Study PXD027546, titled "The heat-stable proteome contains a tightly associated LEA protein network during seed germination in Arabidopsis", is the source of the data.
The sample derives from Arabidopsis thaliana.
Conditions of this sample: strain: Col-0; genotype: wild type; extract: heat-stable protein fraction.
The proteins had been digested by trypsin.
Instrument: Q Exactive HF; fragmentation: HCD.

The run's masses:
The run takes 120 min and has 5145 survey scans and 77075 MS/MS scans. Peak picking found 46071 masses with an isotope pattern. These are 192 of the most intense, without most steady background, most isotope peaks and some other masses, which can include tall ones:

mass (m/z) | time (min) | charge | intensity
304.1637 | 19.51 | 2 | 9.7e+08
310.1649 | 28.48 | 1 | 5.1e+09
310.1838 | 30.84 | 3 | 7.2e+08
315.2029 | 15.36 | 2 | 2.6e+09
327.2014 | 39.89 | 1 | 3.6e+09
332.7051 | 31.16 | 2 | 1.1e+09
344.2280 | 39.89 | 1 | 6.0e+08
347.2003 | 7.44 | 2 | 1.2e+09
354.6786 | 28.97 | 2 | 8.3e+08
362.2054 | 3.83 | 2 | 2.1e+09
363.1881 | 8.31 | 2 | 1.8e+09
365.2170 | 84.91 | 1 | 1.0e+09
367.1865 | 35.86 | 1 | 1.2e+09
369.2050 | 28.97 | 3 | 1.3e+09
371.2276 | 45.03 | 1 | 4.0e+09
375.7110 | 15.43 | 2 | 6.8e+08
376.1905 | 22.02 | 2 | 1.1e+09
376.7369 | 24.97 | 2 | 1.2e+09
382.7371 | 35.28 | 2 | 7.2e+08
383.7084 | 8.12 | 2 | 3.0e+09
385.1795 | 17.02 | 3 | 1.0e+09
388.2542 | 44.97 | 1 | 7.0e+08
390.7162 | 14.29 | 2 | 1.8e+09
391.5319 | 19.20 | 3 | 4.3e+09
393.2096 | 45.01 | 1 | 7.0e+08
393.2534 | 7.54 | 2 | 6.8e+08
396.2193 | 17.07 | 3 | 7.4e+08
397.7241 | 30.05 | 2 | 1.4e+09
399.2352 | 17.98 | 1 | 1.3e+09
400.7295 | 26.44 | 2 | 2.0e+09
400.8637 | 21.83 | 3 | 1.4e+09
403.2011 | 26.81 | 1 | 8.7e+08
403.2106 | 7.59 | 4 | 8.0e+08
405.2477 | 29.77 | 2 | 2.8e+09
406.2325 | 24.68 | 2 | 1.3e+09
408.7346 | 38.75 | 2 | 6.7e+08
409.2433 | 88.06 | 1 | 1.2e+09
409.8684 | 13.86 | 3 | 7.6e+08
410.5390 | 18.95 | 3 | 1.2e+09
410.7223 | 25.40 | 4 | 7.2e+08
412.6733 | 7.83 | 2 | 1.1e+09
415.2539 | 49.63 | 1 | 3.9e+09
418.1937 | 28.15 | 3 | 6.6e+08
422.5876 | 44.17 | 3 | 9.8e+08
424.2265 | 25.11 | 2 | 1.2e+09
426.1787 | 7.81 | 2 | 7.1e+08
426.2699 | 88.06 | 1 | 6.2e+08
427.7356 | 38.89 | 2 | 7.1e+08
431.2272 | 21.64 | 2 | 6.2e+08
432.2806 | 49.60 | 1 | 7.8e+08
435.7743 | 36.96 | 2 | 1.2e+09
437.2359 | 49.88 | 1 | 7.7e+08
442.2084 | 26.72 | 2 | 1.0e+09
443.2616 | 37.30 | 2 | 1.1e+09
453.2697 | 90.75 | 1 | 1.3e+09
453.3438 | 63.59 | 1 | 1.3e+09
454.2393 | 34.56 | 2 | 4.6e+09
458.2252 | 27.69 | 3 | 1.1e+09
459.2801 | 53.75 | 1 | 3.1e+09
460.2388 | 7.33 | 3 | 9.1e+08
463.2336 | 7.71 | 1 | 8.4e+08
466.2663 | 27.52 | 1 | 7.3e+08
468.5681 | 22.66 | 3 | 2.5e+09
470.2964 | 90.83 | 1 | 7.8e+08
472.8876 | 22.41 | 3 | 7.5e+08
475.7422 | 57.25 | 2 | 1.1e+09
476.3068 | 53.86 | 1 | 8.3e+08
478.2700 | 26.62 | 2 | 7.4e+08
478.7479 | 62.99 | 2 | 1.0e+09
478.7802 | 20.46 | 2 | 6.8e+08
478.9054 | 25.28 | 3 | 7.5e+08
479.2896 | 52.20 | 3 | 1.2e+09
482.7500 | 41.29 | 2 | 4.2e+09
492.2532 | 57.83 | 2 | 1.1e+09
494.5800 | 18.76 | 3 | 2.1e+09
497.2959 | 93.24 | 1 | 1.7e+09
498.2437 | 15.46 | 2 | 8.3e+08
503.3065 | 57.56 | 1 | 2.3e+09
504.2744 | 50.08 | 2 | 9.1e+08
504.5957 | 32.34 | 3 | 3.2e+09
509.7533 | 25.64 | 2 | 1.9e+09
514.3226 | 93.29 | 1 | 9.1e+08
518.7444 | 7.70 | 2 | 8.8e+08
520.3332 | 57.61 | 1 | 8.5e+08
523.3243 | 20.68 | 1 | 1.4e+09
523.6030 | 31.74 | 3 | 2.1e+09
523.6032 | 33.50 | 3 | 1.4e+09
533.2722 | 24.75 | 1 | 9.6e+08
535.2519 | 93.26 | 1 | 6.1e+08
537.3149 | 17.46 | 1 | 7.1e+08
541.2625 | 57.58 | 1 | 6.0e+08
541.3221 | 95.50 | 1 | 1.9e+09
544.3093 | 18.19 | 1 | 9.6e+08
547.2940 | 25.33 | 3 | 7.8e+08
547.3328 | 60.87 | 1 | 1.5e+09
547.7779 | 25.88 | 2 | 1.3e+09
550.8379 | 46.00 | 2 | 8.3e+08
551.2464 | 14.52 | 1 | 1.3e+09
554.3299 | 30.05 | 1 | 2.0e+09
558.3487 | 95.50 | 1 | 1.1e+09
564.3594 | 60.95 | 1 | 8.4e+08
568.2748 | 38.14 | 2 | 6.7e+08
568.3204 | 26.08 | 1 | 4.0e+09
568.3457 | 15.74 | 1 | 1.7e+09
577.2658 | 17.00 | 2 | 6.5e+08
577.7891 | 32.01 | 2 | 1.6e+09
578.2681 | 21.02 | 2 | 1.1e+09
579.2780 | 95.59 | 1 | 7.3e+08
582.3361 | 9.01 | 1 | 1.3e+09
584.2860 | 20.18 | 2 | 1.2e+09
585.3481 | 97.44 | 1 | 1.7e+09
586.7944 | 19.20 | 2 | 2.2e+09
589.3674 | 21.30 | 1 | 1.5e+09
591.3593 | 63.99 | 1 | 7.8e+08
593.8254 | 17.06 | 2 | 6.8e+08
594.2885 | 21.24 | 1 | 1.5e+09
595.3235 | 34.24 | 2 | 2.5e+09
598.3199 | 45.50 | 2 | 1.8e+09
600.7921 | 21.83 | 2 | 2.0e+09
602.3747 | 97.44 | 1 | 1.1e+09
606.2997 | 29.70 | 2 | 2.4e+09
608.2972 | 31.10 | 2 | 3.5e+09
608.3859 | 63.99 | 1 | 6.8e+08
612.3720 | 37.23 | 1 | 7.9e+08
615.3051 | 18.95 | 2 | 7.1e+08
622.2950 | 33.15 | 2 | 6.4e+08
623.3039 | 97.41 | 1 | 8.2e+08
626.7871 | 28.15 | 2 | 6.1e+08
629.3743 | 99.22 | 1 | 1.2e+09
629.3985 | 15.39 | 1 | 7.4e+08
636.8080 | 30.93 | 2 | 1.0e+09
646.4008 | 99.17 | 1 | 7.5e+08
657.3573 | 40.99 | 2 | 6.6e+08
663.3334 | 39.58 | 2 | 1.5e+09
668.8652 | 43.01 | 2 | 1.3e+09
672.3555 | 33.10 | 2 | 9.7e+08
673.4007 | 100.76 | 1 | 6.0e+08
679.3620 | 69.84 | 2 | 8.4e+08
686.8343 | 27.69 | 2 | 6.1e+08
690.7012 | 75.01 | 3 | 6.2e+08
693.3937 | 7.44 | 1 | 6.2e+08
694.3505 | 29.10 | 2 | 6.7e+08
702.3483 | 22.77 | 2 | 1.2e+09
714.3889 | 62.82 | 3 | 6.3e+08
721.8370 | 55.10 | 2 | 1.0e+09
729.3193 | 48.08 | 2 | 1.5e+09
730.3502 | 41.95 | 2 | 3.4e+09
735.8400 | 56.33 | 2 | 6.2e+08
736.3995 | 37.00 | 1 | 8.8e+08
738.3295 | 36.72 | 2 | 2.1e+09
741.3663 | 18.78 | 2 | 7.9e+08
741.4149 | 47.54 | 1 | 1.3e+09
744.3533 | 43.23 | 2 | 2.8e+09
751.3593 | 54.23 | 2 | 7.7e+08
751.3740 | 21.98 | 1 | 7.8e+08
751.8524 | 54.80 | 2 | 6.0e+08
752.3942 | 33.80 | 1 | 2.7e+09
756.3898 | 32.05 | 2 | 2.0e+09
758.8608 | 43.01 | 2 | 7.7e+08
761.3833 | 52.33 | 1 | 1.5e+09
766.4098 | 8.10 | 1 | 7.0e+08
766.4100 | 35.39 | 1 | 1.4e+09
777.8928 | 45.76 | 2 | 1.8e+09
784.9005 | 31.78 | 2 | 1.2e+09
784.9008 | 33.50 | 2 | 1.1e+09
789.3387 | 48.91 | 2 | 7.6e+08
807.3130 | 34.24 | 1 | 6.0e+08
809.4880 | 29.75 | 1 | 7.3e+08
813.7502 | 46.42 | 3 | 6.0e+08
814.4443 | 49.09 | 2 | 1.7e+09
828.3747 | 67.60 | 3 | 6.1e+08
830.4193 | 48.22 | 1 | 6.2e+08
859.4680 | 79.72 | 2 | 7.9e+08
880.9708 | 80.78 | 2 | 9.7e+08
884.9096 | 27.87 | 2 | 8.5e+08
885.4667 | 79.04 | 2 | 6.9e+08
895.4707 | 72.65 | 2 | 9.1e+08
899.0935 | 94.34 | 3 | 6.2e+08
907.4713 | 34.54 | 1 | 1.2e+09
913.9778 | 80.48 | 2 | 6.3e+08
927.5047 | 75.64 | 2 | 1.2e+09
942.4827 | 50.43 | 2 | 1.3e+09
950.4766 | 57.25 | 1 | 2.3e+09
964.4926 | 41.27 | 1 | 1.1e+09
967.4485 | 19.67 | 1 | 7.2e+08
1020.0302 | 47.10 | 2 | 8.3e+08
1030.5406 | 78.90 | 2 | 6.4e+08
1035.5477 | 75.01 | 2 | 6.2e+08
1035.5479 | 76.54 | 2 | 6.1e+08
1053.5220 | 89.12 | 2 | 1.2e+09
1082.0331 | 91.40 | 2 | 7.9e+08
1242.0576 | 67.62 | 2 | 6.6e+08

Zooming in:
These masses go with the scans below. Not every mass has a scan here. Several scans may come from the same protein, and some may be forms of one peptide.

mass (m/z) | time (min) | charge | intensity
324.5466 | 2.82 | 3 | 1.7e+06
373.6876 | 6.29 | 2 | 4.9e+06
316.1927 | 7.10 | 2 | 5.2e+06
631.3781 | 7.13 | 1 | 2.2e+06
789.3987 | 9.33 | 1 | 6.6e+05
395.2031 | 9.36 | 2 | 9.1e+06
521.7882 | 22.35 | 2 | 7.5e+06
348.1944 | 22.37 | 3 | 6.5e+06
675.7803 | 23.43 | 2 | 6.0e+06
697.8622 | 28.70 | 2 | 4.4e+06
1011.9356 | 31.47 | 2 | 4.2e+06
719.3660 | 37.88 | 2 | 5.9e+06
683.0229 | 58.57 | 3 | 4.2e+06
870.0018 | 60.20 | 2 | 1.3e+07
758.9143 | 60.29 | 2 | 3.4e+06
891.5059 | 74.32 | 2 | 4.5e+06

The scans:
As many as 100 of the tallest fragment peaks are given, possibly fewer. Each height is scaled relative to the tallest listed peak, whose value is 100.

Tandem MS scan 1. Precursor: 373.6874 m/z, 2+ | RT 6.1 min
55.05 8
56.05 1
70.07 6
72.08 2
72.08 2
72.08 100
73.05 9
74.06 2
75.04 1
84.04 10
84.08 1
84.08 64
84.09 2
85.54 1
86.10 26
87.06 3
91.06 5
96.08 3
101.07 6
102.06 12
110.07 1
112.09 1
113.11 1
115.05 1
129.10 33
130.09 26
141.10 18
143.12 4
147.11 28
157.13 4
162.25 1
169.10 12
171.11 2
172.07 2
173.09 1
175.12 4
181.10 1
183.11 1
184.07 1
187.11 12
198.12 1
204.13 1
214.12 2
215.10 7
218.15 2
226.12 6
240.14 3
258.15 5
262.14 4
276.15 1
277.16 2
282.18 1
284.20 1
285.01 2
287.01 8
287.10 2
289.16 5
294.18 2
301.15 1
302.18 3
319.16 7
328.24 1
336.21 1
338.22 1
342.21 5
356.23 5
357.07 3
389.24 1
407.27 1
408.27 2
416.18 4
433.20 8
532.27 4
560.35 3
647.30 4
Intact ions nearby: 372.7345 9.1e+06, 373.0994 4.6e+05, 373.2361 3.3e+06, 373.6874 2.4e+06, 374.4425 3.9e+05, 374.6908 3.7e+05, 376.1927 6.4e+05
Peak assignments:
  72.08 imm V
  84.08 imm K-NH3
  87.06 imm N
  129.10 y1-H2O
  130.09 y1-NH3
  147.11 y1
  187.11 a2
  215.10 b2
  262.14 y2
  287.10 int. NGD
  301.15 y3-H2O
  319.16 y3
  416.18 y4-NH3
  433.20 y4
  532.27 y5
  647.30 y6
Peptide matches:
1. VDVNGDK (confidence 0.99)

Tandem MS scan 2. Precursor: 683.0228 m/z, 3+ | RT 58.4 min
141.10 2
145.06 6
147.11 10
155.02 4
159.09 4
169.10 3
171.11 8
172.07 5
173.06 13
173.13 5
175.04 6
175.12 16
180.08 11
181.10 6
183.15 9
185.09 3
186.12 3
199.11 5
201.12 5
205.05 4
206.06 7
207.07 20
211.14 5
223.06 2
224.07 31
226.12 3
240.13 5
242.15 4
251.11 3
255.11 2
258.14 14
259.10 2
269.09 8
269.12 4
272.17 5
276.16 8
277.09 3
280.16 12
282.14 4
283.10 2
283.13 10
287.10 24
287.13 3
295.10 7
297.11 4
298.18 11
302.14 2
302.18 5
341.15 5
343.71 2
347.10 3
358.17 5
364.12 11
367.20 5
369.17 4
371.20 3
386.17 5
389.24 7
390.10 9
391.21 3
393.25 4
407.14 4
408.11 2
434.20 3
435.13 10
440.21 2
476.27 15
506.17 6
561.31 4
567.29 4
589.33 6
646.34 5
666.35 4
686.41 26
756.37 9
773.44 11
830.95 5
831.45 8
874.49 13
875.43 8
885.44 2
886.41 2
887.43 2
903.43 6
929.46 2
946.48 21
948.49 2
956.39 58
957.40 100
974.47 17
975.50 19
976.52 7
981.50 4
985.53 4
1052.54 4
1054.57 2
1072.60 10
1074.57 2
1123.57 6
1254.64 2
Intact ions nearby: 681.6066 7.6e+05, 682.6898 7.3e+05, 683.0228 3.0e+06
Peak assignments:
  145.06 a2
  147.11 y1
  173.06 b2
  258.14 y2-H2O
  259.10 a3
  269.09 b3-H2O
  276.16 y2
  280.16 int. SPL-H2O
  287.10 b3
  298.18 int. SPL
  343.71 y6^2
  358.17 a4
  371.20 int. VDR
  386.17 b4
  389.24 y3
  476.27 y4
  686.41 y6
  756.37 b7
  773.44 y7
  830.95 y15^2
  831.45 y15^2 isotope
  874.49 y8
  875.43 a8
  886.41 b8-NH3
  903.43 b8
  946.48 a9
  974.47 b9
  1054.57 y10-H2O
  1072.60 y10
Peptide matches:
1. DGNVVDRFAPTTSPLSIEK isolated at M+1 (confidence 0.99)

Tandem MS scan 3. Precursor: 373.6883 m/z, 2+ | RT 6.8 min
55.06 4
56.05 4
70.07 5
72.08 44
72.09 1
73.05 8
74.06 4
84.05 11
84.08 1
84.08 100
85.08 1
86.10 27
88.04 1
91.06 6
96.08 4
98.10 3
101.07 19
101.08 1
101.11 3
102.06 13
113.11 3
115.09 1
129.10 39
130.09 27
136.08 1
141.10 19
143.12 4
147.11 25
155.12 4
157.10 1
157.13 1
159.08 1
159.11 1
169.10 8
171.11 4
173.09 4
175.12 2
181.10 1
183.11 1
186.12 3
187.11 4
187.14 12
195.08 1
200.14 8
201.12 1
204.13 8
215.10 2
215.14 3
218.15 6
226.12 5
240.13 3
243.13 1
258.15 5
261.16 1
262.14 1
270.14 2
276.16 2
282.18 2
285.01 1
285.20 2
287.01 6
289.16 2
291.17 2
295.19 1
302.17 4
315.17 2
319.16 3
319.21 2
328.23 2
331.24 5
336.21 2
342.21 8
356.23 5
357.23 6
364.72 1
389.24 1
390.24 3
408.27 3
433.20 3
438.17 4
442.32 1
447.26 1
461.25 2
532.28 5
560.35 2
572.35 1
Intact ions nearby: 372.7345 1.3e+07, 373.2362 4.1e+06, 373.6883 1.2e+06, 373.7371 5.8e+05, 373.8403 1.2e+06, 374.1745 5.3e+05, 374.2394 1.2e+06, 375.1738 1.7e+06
The same precursor as scan 1. Shared peaks include scan 1's b2, y1, y2, y3 and y4.
Peak assignments:
  72.08 imm V
  84.08 imm K-NH3
  88.04 imm D
  101.11 imm K
  129.10 y1-H2O
  130.09 y1-NH3
  147.11 y1
  187.11 a2
  215.10 b2
  262.14 y2
  319.16 y3
  433.20 y4
Peptide matches:
1. VDVNGDK (confidence 0.95)

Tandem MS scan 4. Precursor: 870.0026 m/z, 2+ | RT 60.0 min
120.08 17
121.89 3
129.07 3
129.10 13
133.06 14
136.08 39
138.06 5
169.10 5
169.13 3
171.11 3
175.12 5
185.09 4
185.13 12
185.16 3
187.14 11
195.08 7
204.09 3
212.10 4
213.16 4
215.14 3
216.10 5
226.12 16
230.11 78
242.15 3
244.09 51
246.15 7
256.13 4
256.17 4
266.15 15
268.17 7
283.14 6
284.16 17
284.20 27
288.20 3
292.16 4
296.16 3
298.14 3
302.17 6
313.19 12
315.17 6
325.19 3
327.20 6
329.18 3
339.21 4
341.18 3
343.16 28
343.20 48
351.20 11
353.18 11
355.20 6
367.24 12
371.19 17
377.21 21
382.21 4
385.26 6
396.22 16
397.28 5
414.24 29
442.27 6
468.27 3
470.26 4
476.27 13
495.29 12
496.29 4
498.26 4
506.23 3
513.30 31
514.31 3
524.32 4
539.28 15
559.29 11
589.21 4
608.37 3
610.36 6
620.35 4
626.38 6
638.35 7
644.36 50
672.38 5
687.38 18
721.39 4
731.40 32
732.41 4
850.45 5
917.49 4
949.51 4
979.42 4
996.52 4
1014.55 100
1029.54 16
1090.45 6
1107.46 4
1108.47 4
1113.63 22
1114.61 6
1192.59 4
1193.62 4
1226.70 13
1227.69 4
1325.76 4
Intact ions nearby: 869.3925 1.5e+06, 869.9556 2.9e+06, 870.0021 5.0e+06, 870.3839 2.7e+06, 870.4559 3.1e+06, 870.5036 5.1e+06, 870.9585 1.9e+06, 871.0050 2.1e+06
Peak assignments:
  129.10 y1-H2O
  169.10 int. PA
  171.11 int. AV
  185.09 int. PS
  185.13 int. LA
  185.16 int. VI-CO
  212.10 b2-H2O
  213.16 int. VI
  230.11 b2
  242.15 int. QL
  256.13 int. SPA
  266.15 int. VPS-H2O
  268.17 int. PAV
  284.16 int. VPS
  284.20 int. LAV
  313.19 int. QLA
  325.19 b3-H2O
  343.20 b3
  355.20 int. VSPA
  371.19 int. PSVS
  377.21 y3
  396.22 b4-H2O
  397.28 int. LAVI
  414.24 b4
  476.27 y4
  495.29 b5-H2O
  496.29 b5-NH3
  498.26 int. PAVTE
  513.30 b5
  539.28 int. PSVSPA
  608.37 b6-H2O
  626.38 b6
  644.36 y6
  731.40 y7
  917.49 y9
  996.52 y10-H2O
  1014.55 y10
  1113.63 y11
  1226.70 y12
  1325.76 y13
Peptide matches:
1. TQLAVIVPSVSPAVTEK (confidence 0.99)

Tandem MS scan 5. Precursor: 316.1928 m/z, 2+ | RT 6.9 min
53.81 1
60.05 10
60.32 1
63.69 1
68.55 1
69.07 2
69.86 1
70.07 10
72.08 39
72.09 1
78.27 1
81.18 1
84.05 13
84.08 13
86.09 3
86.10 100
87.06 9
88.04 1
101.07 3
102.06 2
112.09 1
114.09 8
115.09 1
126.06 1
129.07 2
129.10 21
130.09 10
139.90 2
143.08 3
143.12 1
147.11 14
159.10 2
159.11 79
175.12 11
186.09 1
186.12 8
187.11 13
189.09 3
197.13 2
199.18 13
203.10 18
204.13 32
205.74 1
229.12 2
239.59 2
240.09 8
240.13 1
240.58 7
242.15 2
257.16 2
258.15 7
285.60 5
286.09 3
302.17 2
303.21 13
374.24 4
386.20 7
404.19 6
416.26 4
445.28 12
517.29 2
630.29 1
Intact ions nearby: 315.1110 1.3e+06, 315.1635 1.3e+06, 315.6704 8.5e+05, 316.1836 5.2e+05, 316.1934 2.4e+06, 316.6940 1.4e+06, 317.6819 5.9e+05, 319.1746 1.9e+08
Peak assignments:
  60.05 a1
  72.08 imm V
  84.08 imm K-NH3
  115.09 int. AA-CO
  129.10 y1-H2O
  130.09 y1-NH3
  143.08 int. AA
  147.11 y1
  159.11 a2
  186.12 y2-H2O
  187.11 b2
  204.13 y2
  240.13 b3-H2O
  242.15 int. VAA
  258.15 b3
  303.21 y3
  374.24 y4
  445.28 y5
Peptide matches:
1. SVAAVGK (confidence 0.95)

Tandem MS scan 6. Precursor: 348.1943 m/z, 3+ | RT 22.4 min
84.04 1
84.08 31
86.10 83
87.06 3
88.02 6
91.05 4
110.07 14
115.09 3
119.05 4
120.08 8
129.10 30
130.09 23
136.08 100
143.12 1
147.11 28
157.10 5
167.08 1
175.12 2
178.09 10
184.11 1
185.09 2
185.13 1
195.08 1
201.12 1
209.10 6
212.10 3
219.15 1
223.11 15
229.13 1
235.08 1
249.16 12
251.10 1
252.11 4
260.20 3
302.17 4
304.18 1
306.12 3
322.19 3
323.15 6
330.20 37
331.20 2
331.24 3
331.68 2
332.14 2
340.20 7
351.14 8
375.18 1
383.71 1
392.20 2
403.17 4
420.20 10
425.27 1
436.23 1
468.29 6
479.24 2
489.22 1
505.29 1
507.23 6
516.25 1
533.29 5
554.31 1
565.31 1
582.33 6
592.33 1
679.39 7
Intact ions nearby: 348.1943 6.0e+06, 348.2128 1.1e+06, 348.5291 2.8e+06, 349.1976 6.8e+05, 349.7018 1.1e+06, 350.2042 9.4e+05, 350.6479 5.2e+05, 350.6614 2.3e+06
Peak assignments:
  84.08 imm K-NH3
  86.10 imm L/I
  87.06 imm N
  110.07 imm H
  129.10 y1-H2O
  130.09 y1-NH3
  136.08 imm Y
  147.11 y1
  157.10 int. SP-CO
  167.08 int. SP-H2O
  184.11 int. PN-CO
  185.09 int. SP
  185.13 int. AI
  209.10 int. HA
  212.10 int. PN
  223.11 int. YS-CO
  249.16 a2
  251.10 int. YS
  252.11 int. NH
  260.20 y2
  322.19 int. HAI
  323.15 int. NHA
  331.24 y3
  331.68 y6-NH3^2
  340.20 y6^2
  383.71 y7^2
  420.20 int. PNHA
  436.23 int. NHAI
  468.29 y4
  533.29 int. PNHAI
  565.31 y5-NH3
  582.33 y5
  679.39 y6
Peptide matches:
1. LYSPNHAIK (confidence 0.99)

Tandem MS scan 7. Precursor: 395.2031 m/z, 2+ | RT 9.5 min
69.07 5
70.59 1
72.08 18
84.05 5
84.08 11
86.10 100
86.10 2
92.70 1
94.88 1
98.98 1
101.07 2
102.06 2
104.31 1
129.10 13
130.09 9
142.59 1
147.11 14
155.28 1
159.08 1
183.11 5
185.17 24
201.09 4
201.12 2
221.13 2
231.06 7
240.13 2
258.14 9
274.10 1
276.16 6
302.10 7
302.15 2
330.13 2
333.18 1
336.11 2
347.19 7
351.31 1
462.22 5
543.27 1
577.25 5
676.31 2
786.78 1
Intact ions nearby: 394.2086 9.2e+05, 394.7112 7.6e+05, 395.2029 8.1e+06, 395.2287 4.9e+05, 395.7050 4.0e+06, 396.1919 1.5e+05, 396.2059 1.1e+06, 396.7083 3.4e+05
Peak assignments:
  72.08 imm V
  84.05 imm E-H2O
  84.08 imm K-NH3
  86.10 imm L/I
  102.06 imm E
  129.10 y1-H2O
  130.09 y1-NH3
  147.11 y1
  185.17 a2
  201.09 int. AE
  231.06 int. DD
  258.14 y2-H2O
  276.16 y2
  302.10 int. DDA
  330.13 int. VDD
  347.19 y3
  462.22 y4
  577.25 y5
  676.31 y6
Peptide matches:
1. IVDDAEK (confidence 0.99)

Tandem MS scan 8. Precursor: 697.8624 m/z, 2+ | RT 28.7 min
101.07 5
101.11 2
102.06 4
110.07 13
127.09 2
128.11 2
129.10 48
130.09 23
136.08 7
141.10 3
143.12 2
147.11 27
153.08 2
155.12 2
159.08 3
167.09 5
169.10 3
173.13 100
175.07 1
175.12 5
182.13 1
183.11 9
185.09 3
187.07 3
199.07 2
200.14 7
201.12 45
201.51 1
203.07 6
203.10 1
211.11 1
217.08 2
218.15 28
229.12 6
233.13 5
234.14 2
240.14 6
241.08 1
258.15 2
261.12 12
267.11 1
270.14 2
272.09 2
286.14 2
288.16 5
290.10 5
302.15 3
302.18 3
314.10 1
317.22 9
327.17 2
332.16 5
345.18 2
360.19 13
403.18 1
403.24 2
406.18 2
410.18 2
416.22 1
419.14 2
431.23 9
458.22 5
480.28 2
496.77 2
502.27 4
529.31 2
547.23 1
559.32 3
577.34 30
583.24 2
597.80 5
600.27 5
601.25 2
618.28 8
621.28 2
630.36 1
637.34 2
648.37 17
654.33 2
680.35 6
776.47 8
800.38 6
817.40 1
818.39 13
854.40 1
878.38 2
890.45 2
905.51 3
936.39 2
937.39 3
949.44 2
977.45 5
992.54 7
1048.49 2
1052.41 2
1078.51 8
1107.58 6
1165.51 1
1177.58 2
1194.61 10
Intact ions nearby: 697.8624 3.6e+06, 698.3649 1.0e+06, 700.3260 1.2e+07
Peak assignments:
  101.11 imm K
  102.06 imm E
  129.10 y1-H2O
  130.09 y1-NH3
  136.08 imm Y
  141.10 int. AP-CO
  147.11 y1
  169.10 int. AP
  173.13 a2
  175.07 int. SD-CO
  183.11 b2-H2O
  199.07 int. SE-H2O
  200.14 y2-H2O
  201.12 b2
  203.07 int. SD
  217.08 int. SE
  218.15 y2
  233.13 int. PY-CO
  240.14 int. EK-H2O
  258.15 int. EK
  261.12 int. PY
  270.14 b3-H2O
  272.09 int. SDS-H2O
  288.16 b3
  290.10 int. SDS
  317.22 y3
  327.17 int. SEK-H2O
  332.16 int. APY
  345.18 int. SEK
  360.19 int. PYV
  403.18 b4
  419.14 int. SDSE
  431.23 int. APYV
  458.22 b9^2
  480.28 y4
  496.77 y9^2
  577.34 y5
  597.80 y11^2
  601.25 b6-H2O
  648.37 y6
  776.47 y7
  800.38 b8-H2O
  818.39 b8
  905.51 y8
  992.54 y9
  1078.51 b10
  1107.58 y10
  1177.58 b11
  1194.61 y11
Peptide matches:
1. SLSDSEKAPYVAK (confidence 0.99)

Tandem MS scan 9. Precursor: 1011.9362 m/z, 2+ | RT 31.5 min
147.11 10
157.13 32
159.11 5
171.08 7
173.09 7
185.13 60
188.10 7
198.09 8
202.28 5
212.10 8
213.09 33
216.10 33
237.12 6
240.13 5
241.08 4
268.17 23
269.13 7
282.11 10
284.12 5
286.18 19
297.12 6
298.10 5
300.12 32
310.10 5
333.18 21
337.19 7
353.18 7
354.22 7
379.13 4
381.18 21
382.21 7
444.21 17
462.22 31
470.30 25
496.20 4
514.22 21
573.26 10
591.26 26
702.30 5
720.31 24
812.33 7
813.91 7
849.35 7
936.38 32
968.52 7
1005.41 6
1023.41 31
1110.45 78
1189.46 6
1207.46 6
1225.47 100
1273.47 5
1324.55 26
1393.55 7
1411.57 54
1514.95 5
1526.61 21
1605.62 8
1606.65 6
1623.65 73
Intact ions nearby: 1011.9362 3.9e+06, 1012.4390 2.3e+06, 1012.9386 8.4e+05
Peak assignments:
  147.11 y1
  157.13 a2
  173.09 int. AT
  185.13 b2
  188.10 int. TN-CO
  198.09 int. TN-H2O
  212.10 int. NP
  213.09 int. PD
  216.10 int. TN
  268.17 b3-H2O
  282.11 int. PDS-H2O
  286.18 b3
  300.12 int. PDS
  333.18 y3
  382.21 b4-H2O
  444.21 y4-H2O
  462.22 y4
  514.22 int. PDSVD
  573.26 y5-H2O
  591.26 y5
  702.30 y6-H2O
  720.31 y6
  812.33 y15^2
  849.35 y7
  936.38 y8
  1005.41 y9-H2O
  1023.41 y9
  1110.45 y10
  1207.46 y11-H2O
  1225.47 y11
  1324.55 y12
  1393.55 y13-H2O
  1411.57 y13
  1526.61 y14
  1623.65 y15
Peptide matches:
1. IATNPDSVDSSSEEEEGEK (confidence 0.99)

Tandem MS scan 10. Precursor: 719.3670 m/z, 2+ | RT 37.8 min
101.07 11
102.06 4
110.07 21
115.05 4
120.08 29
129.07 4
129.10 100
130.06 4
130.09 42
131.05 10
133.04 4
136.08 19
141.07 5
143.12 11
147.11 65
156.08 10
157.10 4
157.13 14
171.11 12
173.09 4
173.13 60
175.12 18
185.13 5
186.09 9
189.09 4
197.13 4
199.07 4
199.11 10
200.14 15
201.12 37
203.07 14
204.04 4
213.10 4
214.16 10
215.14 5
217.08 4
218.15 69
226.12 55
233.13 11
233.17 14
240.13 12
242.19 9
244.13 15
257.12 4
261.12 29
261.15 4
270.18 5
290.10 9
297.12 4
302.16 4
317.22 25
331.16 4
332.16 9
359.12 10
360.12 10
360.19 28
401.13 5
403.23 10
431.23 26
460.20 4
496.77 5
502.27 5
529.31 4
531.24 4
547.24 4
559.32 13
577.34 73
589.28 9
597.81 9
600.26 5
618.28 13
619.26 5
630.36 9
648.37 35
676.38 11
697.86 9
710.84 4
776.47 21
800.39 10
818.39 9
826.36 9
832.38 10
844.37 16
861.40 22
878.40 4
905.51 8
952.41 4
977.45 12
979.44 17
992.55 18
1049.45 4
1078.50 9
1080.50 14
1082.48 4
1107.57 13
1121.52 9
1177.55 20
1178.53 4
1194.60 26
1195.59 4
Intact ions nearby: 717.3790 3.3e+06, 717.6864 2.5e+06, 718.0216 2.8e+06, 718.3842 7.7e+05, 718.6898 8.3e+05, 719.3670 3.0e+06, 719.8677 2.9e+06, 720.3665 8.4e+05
Relative to scan 8, this peptide measures about 43.01 Da heavier. Shared peaks include scan 8's y6, y7, y8, y9, y9^2, y10, y11 and y11^2. Moved by the same mass: that scan's b2 to 244.13, b3 to 331.16, b8 to 861.40, b10 to 1121.52.
Peak assignments:
  102.06 imm E
  129.10 y1-H2O
  130.09 y1-NH3
  131.05 b1
  136.08 imm Y
  143.12 int. VA-CO
  147.11 y1
  171.11 int. VA
  189.09 int. SE-CO
  199.07 int. SE-H2O
  200.14 y2-H2O
  201.12 y2-NH3
  203.07 int. SD
  217.08 int. SE
  218.15 y2
  226.12 b2-H2O
  233.13 int. PY-CO
  244.13 b2
  261.12 int. PY
  290.10 int. SDS
  317.22 y3
  331.16 b3
  332.16 int. APY
  360.19 int. PYV
  431.23 int. APYV
  496.77 y9^2
  577.34 y5
  597.81 y11^2
  648.37 y6
  710.84 parent-NH3^2
  776.47 y7
  844.37 b8-NH3
  861.40 b8
  905.51 y8
  992.55 y9
  1107.57 y10
  1121.52 b10
  1194.60 y11
Peptide matches:
1. (+43.01)-SLSDSEKAPYVAK (confidence 0.90)

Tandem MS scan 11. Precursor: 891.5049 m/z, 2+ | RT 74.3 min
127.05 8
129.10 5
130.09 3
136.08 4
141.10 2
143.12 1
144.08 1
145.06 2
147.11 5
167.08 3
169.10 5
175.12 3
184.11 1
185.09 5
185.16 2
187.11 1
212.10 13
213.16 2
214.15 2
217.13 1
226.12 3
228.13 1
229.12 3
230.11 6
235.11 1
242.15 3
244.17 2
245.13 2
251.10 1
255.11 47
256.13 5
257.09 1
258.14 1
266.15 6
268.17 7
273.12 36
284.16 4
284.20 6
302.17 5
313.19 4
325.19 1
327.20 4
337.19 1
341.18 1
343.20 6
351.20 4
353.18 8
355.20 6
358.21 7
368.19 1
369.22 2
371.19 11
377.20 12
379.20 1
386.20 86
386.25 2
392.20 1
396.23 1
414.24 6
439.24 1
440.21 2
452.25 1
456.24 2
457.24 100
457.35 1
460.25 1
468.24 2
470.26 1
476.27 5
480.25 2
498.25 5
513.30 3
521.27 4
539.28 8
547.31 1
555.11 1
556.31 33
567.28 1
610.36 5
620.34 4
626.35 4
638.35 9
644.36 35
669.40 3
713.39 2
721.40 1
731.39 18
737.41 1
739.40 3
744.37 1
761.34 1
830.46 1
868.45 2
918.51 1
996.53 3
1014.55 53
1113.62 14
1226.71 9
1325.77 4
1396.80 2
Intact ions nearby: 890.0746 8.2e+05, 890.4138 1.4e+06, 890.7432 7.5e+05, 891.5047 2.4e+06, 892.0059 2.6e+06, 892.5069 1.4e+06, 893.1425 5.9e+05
Relative to scan 4, this peptide measures about 43.00 Da heavier. The peaks in common include that scan's y3, y4, y6, y7, y10, y11, y12 and y13. Moved by the same mass: that scan's b2 to 273.12, b3 to 386.20, b4 to 457.24, b5 to 556.31, b6 to 669.40.
Peak assignments:
  129.10 y1-H2O
  130.09 y1-NH3
  141.10 int. PA-CO
  145.06 b1
  147.11 y1
  167.08 int. PS-H2O
  169.10 int. PA
  185.09 int. PS
  185.16 int. VI-CO
  187.11 int. SV
  213.16 int. VI
  214.15 int. QL-CO
  242.15 int. QL
  245.13 a2
  255.11 b2-H2O
  256.13 int. SPA
  258.14 y2-H2O
  266.15 int. VPS-H2O
  268.17 int. PAV
  273.12 b2
  284.16 int. VPS
  284.20 int. LAV
  313.19 int. QLA
  355.20 int. VSPA
  358.21 a3
  368.19 b3-H2O
  369.22 int. PAVT
  371.19 int. PSVS
  377.20 y3
  386.20 b3
  440.21 b4-NH3
  457.24 b4
  468.24 int. PSVSP
  476.27 y4
  498.25 int. PAVTE
  539.28 b5-NH3
  547.31 y5
  556.31 b5
  626.35 y6-H2O
  644.36 y6
  669.40 b6
  713.39 y7-H2O
  731.39 y7
  830.46 y8
  996.53 y10-H2O
  1014.55 y10
  1113.62 y11
  1226.71 y12
  1325.77 y13
  1396.80 y14
Peptide matches:
1. (+43.01)-TQLAVIVPSVSPAVTEK (confidence 0.90)

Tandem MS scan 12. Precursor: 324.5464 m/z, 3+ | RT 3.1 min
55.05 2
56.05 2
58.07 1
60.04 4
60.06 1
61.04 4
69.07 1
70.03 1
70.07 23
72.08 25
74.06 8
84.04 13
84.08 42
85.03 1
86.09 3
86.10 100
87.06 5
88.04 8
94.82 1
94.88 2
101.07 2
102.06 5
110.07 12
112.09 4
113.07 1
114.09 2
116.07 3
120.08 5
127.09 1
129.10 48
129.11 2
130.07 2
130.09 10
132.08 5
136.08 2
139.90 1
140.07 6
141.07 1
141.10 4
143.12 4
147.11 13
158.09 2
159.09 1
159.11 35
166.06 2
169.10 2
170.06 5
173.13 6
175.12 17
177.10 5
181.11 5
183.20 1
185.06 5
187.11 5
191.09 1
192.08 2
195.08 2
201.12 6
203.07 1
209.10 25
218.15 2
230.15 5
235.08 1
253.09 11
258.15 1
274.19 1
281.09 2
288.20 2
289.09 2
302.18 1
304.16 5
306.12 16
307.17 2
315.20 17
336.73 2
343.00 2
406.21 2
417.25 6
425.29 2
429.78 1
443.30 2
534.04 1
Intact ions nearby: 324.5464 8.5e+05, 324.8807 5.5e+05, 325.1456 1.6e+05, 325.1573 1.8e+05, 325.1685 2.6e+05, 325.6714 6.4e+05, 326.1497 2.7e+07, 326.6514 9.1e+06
Peak assignments:
  60.04 imm S
  70.07 imm P
  72.08 imm V
  74.06 y1^2
  84.08 imm K-NH3
  86.10 imm L/I
  129.10 y1-H2O
  130.09 y1-NH3
  147.11 y1
  173.13 a2
  201.12 b2
  218.15 y2
  315.20 y3
  336.73 y6^2
  425.29 y4-H2O
  429.78 y8^2
  443.30 y4
Peptide matches:
1. LSVTKKPAK (confidence 0.99)

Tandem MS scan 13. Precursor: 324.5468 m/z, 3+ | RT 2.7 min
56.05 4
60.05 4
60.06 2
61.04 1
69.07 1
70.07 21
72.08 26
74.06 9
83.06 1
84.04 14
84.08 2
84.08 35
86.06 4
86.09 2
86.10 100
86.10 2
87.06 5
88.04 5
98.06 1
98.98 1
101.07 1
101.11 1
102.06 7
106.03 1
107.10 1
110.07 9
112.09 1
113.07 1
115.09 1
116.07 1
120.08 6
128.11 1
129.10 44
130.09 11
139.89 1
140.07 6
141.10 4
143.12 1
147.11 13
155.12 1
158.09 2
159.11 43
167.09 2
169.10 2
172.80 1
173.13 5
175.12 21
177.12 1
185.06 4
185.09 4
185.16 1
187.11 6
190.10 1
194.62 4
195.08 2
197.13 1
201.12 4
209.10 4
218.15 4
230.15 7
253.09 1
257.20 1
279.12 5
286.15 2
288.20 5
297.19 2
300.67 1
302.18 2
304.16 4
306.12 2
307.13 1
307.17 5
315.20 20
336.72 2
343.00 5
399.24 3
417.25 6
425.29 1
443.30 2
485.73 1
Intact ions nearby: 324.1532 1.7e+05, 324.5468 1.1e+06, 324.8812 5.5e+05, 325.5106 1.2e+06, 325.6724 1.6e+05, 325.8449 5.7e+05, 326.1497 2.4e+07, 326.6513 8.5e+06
Same precursor as scan 12 and at about the same time. Shared peaks include that scan's b2, y1, y1^2, y2, y3, y4 and y6^2.
Peak assignments:
  60.05 imm S
  70.07 imm P
  72.08 imm V
  74.06 y1^2
  84.08 imm K-NH3
  86.10 imm L/I
  101.11 imm K
  129.10 y1-H2O
  130.09 y1-NH3
  147.11 y1
  173.13 a2
  201.12 b2
  218.15 y2
  297.19 y3-H2O
  315.20 y3
  336.72 y6^2
  425.29 y4-H2O
  443.30 y4
Peptide matches:
1. LSVTKKPAK (confidence 0.98)

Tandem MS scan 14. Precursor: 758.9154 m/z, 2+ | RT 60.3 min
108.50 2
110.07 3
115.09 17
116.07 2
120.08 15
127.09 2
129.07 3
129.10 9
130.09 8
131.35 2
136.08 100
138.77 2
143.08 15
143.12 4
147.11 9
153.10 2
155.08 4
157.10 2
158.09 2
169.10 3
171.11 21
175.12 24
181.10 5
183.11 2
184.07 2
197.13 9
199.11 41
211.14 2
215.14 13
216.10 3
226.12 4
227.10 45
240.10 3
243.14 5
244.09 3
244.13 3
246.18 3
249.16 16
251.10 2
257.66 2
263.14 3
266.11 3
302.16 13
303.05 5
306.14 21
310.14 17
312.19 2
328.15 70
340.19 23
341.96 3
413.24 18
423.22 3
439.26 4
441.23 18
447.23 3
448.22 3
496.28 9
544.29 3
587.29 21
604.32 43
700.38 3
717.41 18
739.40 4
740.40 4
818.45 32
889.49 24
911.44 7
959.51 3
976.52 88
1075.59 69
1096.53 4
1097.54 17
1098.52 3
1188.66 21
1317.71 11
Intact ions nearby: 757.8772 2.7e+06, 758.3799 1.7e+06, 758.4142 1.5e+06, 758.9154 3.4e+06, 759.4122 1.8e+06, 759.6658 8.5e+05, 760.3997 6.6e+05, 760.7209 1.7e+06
Peak assignments:
  120.08 imm F
  127.09 int. PG-CO
  155.08 int. PG
  158.09 y1-NH3
  171.11 a2
  175.12 y1
  181.10 b2-H2O
  197.13 int. TL-H2O
  199.11 b2
  211.14 int. LP
  215.14 int. TL
  227.10 int. PE
  243.14 int. EI
  310.14 b3-H2O
  312.19 int. TLP
  328.15 b3
  340.19 int. PEI
  413.24 a4
  423.22 b4-H2O
  439.26 int. PEIV
  441.23 b4
  587.29 y5-NH3
  604.32 y5
  700.38 y6-NH3
  717.41 y6
  818.45 y7
  889.49 y8
  959.51 y9-NH3
  976.52 y9
  1075.59 y10
  1188.66 y11
  1317.71 y12
Peptide matches:
1. TPEIVSATLPGFQR isolated at M+1 (confidence 0.99)

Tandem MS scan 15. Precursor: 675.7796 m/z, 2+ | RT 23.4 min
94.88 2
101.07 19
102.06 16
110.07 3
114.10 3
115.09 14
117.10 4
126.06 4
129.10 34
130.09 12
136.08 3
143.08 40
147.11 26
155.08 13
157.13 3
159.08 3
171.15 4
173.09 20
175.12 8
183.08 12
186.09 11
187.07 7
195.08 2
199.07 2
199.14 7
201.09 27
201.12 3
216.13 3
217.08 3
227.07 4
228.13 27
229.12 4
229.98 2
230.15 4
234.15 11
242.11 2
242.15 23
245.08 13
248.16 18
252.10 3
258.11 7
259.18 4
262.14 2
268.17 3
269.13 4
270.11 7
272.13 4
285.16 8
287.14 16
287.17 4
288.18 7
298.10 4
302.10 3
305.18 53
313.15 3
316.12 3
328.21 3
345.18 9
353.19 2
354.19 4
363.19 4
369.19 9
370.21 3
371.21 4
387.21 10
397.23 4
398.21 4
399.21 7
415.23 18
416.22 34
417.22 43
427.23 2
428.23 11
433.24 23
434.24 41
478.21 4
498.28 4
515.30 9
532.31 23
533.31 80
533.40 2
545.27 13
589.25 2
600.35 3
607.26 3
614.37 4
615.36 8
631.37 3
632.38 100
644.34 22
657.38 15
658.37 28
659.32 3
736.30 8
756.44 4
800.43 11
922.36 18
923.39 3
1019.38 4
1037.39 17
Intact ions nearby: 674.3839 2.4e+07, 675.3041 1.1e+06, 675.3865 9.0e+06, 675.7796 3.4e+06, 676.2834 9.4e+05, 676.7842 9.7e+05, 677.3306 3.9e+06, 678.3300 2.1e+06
Peak assignments:
  102.06 a1
  129.10 y1-H2O
  130.09 y1-NH3
  147.11 y1
  173.09 a2
  183.08 b2-H2O
  201.09 b2
  216.13 y2-H2O
  234.15 y2
  345.18 y3-H2O
  363.19 y3
  478.21 y4
  589.25 y5-H2O
  607.26 y5
  736.30 y6
  922.36 y8
  1019.38 y9-H2O
  1037.39 y9
Peptide matches:
1. EAIDGEEEDESK (confidence 0.99)

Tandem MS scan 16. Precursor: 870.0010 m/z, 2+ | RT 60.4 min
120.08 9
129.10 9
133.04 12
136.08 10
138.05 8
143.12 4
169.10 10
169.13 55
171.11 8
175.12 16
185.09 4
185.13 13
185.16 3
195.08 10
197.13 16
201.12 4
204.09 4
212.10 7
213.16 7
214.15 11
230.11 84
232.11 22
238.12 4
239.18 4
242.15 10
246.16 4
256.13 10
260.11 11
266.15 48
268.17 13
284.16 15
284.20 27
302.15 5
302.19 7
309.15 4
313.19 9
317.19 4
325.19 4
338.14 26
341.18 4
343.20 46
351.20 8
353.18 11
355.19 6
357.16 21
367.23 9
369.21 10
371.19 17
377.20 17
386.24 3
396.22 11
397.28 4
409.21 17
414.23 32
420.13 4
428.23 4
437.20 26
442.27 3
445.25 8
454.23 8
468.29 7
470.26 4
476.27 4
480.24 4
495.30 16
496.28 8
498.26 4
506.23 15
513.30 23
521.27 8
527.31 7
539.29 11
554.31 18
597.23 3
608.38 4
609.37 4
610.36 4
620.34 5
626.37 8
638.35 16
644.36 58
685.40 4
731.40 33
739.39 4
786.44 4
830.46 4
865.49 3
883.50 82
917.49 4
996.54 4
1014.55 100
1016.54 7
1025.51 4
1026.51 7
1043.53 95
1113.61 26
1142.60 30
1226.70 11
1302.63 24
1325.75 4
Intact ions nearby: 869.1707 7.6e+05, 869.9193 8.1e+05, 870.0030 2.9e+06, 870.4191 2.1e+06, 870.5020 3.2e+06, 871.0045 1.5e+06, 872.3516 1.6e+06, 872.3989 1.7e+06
Same precursor as scan 4 and at about the same time. Recurring here: that scan's y4, y6, y7, y9, y10, y11, y12 and y13.
Peak assignments:
  129.10 y1-H2O
  212.10 b2-H2O
  230.11 b2
  238.12 int. SPA-H2O
  256.13 int. SPA
  266.15 int. VPS-H2O
  268.17 int. PAV
  284.16 int. VPS
  284.20 int. LAV
  313.19 int. QLA
  325.19 b3-H2O
  343.20 b3
  369.21 int. PAVT
  371.19 int. PSVS
  377.20 y3
  386.24 a4
  396.22 b4-H2O
  397.28 int. LAVI
  414.23 b4
  476.27 y4
  495.30 b5-H2O
  496.28 b5-NH3
  498.26 int. PAVTE
  513.30 b5
  539.29 int. PSVSPA
  608.38 b6-H2O
  644.36 y6
  731.40 y7
  830.46 y8
  917.49 y9
  996.54 y10-H2O
  1014.55 y10
  1113.61 y11
  1226.70 y12
  1325.75 y13
Peptide matches:
1. TQLAVIVPSVSPAVTEK (confidence 0.99)

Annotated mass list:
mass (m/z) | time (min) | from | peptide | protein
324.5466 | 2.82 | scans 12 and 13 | LSVTKKPAK | HMGB3 (or a close relative)
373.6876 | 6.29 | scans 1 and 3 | VDVNGDK | GPX6
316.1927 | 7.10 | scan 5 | SVAAVGK | HMGB3
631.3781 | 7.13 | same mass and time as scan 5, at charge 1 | SVAAVGK | HMGB3
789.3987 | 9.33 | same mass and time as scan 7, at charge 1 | IVDDAEK | UP6 (A0A178WKQ2)
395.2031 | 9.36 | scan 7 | IVDDAEK | UP6 (A0A178WKQ2)
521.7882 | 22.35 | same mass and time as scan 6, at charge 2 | LYSPNHAIK | UP6 (A0A178WKQ2)
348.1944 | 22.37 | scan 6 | LYSPNHAIK | UP6 (A0A178WKQ2)
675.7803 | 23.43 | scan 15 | EAIDGEEEDESK | UP6 (A0A178WKQ2)
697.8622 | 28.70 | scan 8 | SLSDSEKAPYVAK | HMGB3 (or a close relative)
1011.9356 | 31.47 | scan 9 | IATNPDSVDSSSEEEEGEK | UP6 (A0A178WKQ2)
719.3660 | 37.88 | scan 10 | (+43.01)-SLSDSEKAPYVAK | HMGB3 (or a close relative)
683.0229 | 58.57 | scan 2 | DGNVVDRFAPTTSPLSIEK isolated at M+1 | GPX6
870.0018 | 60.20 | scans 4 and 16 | TQLAVIVPSVSPAVTEK | UP6 (A0A178WKQ2)
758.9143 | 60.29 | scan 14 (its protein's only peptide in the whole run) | TPEIVSATLPGFQR isolated at M+1 | AIG2LA (rests on one peptide)
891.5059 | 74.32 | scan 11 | (+43.01)-TQLAVIVPSVSPAVTEK | UP6 (A0A178WKQ2)

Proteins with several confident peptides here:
- Scans 1, 2 and 3: 2 peptides of Probable phospholipid hydroperoxide glutathione peroxidase 6, mitochondrial (GPX6, O48646). These scans cover residues 166-172 and 204-222 of its 232 residues.
- Scans 4, 6, 7, 9, 11, 15 and 16: 5 peptides of UP6 (AXX17_At1g17500, A0A178WKQ2). These scans cover residues 26-34, 57-75 and 139-174 of its 202 residues.
- Scans 5, 8, 10, 12 and 13: 3 peptides of High mobility group B protein 3 (HMGB3, P93047). These scans cover residues 15-23, 62-68 and 76-88 of its 141 residues. 2 of the peptides could also come from a close relative.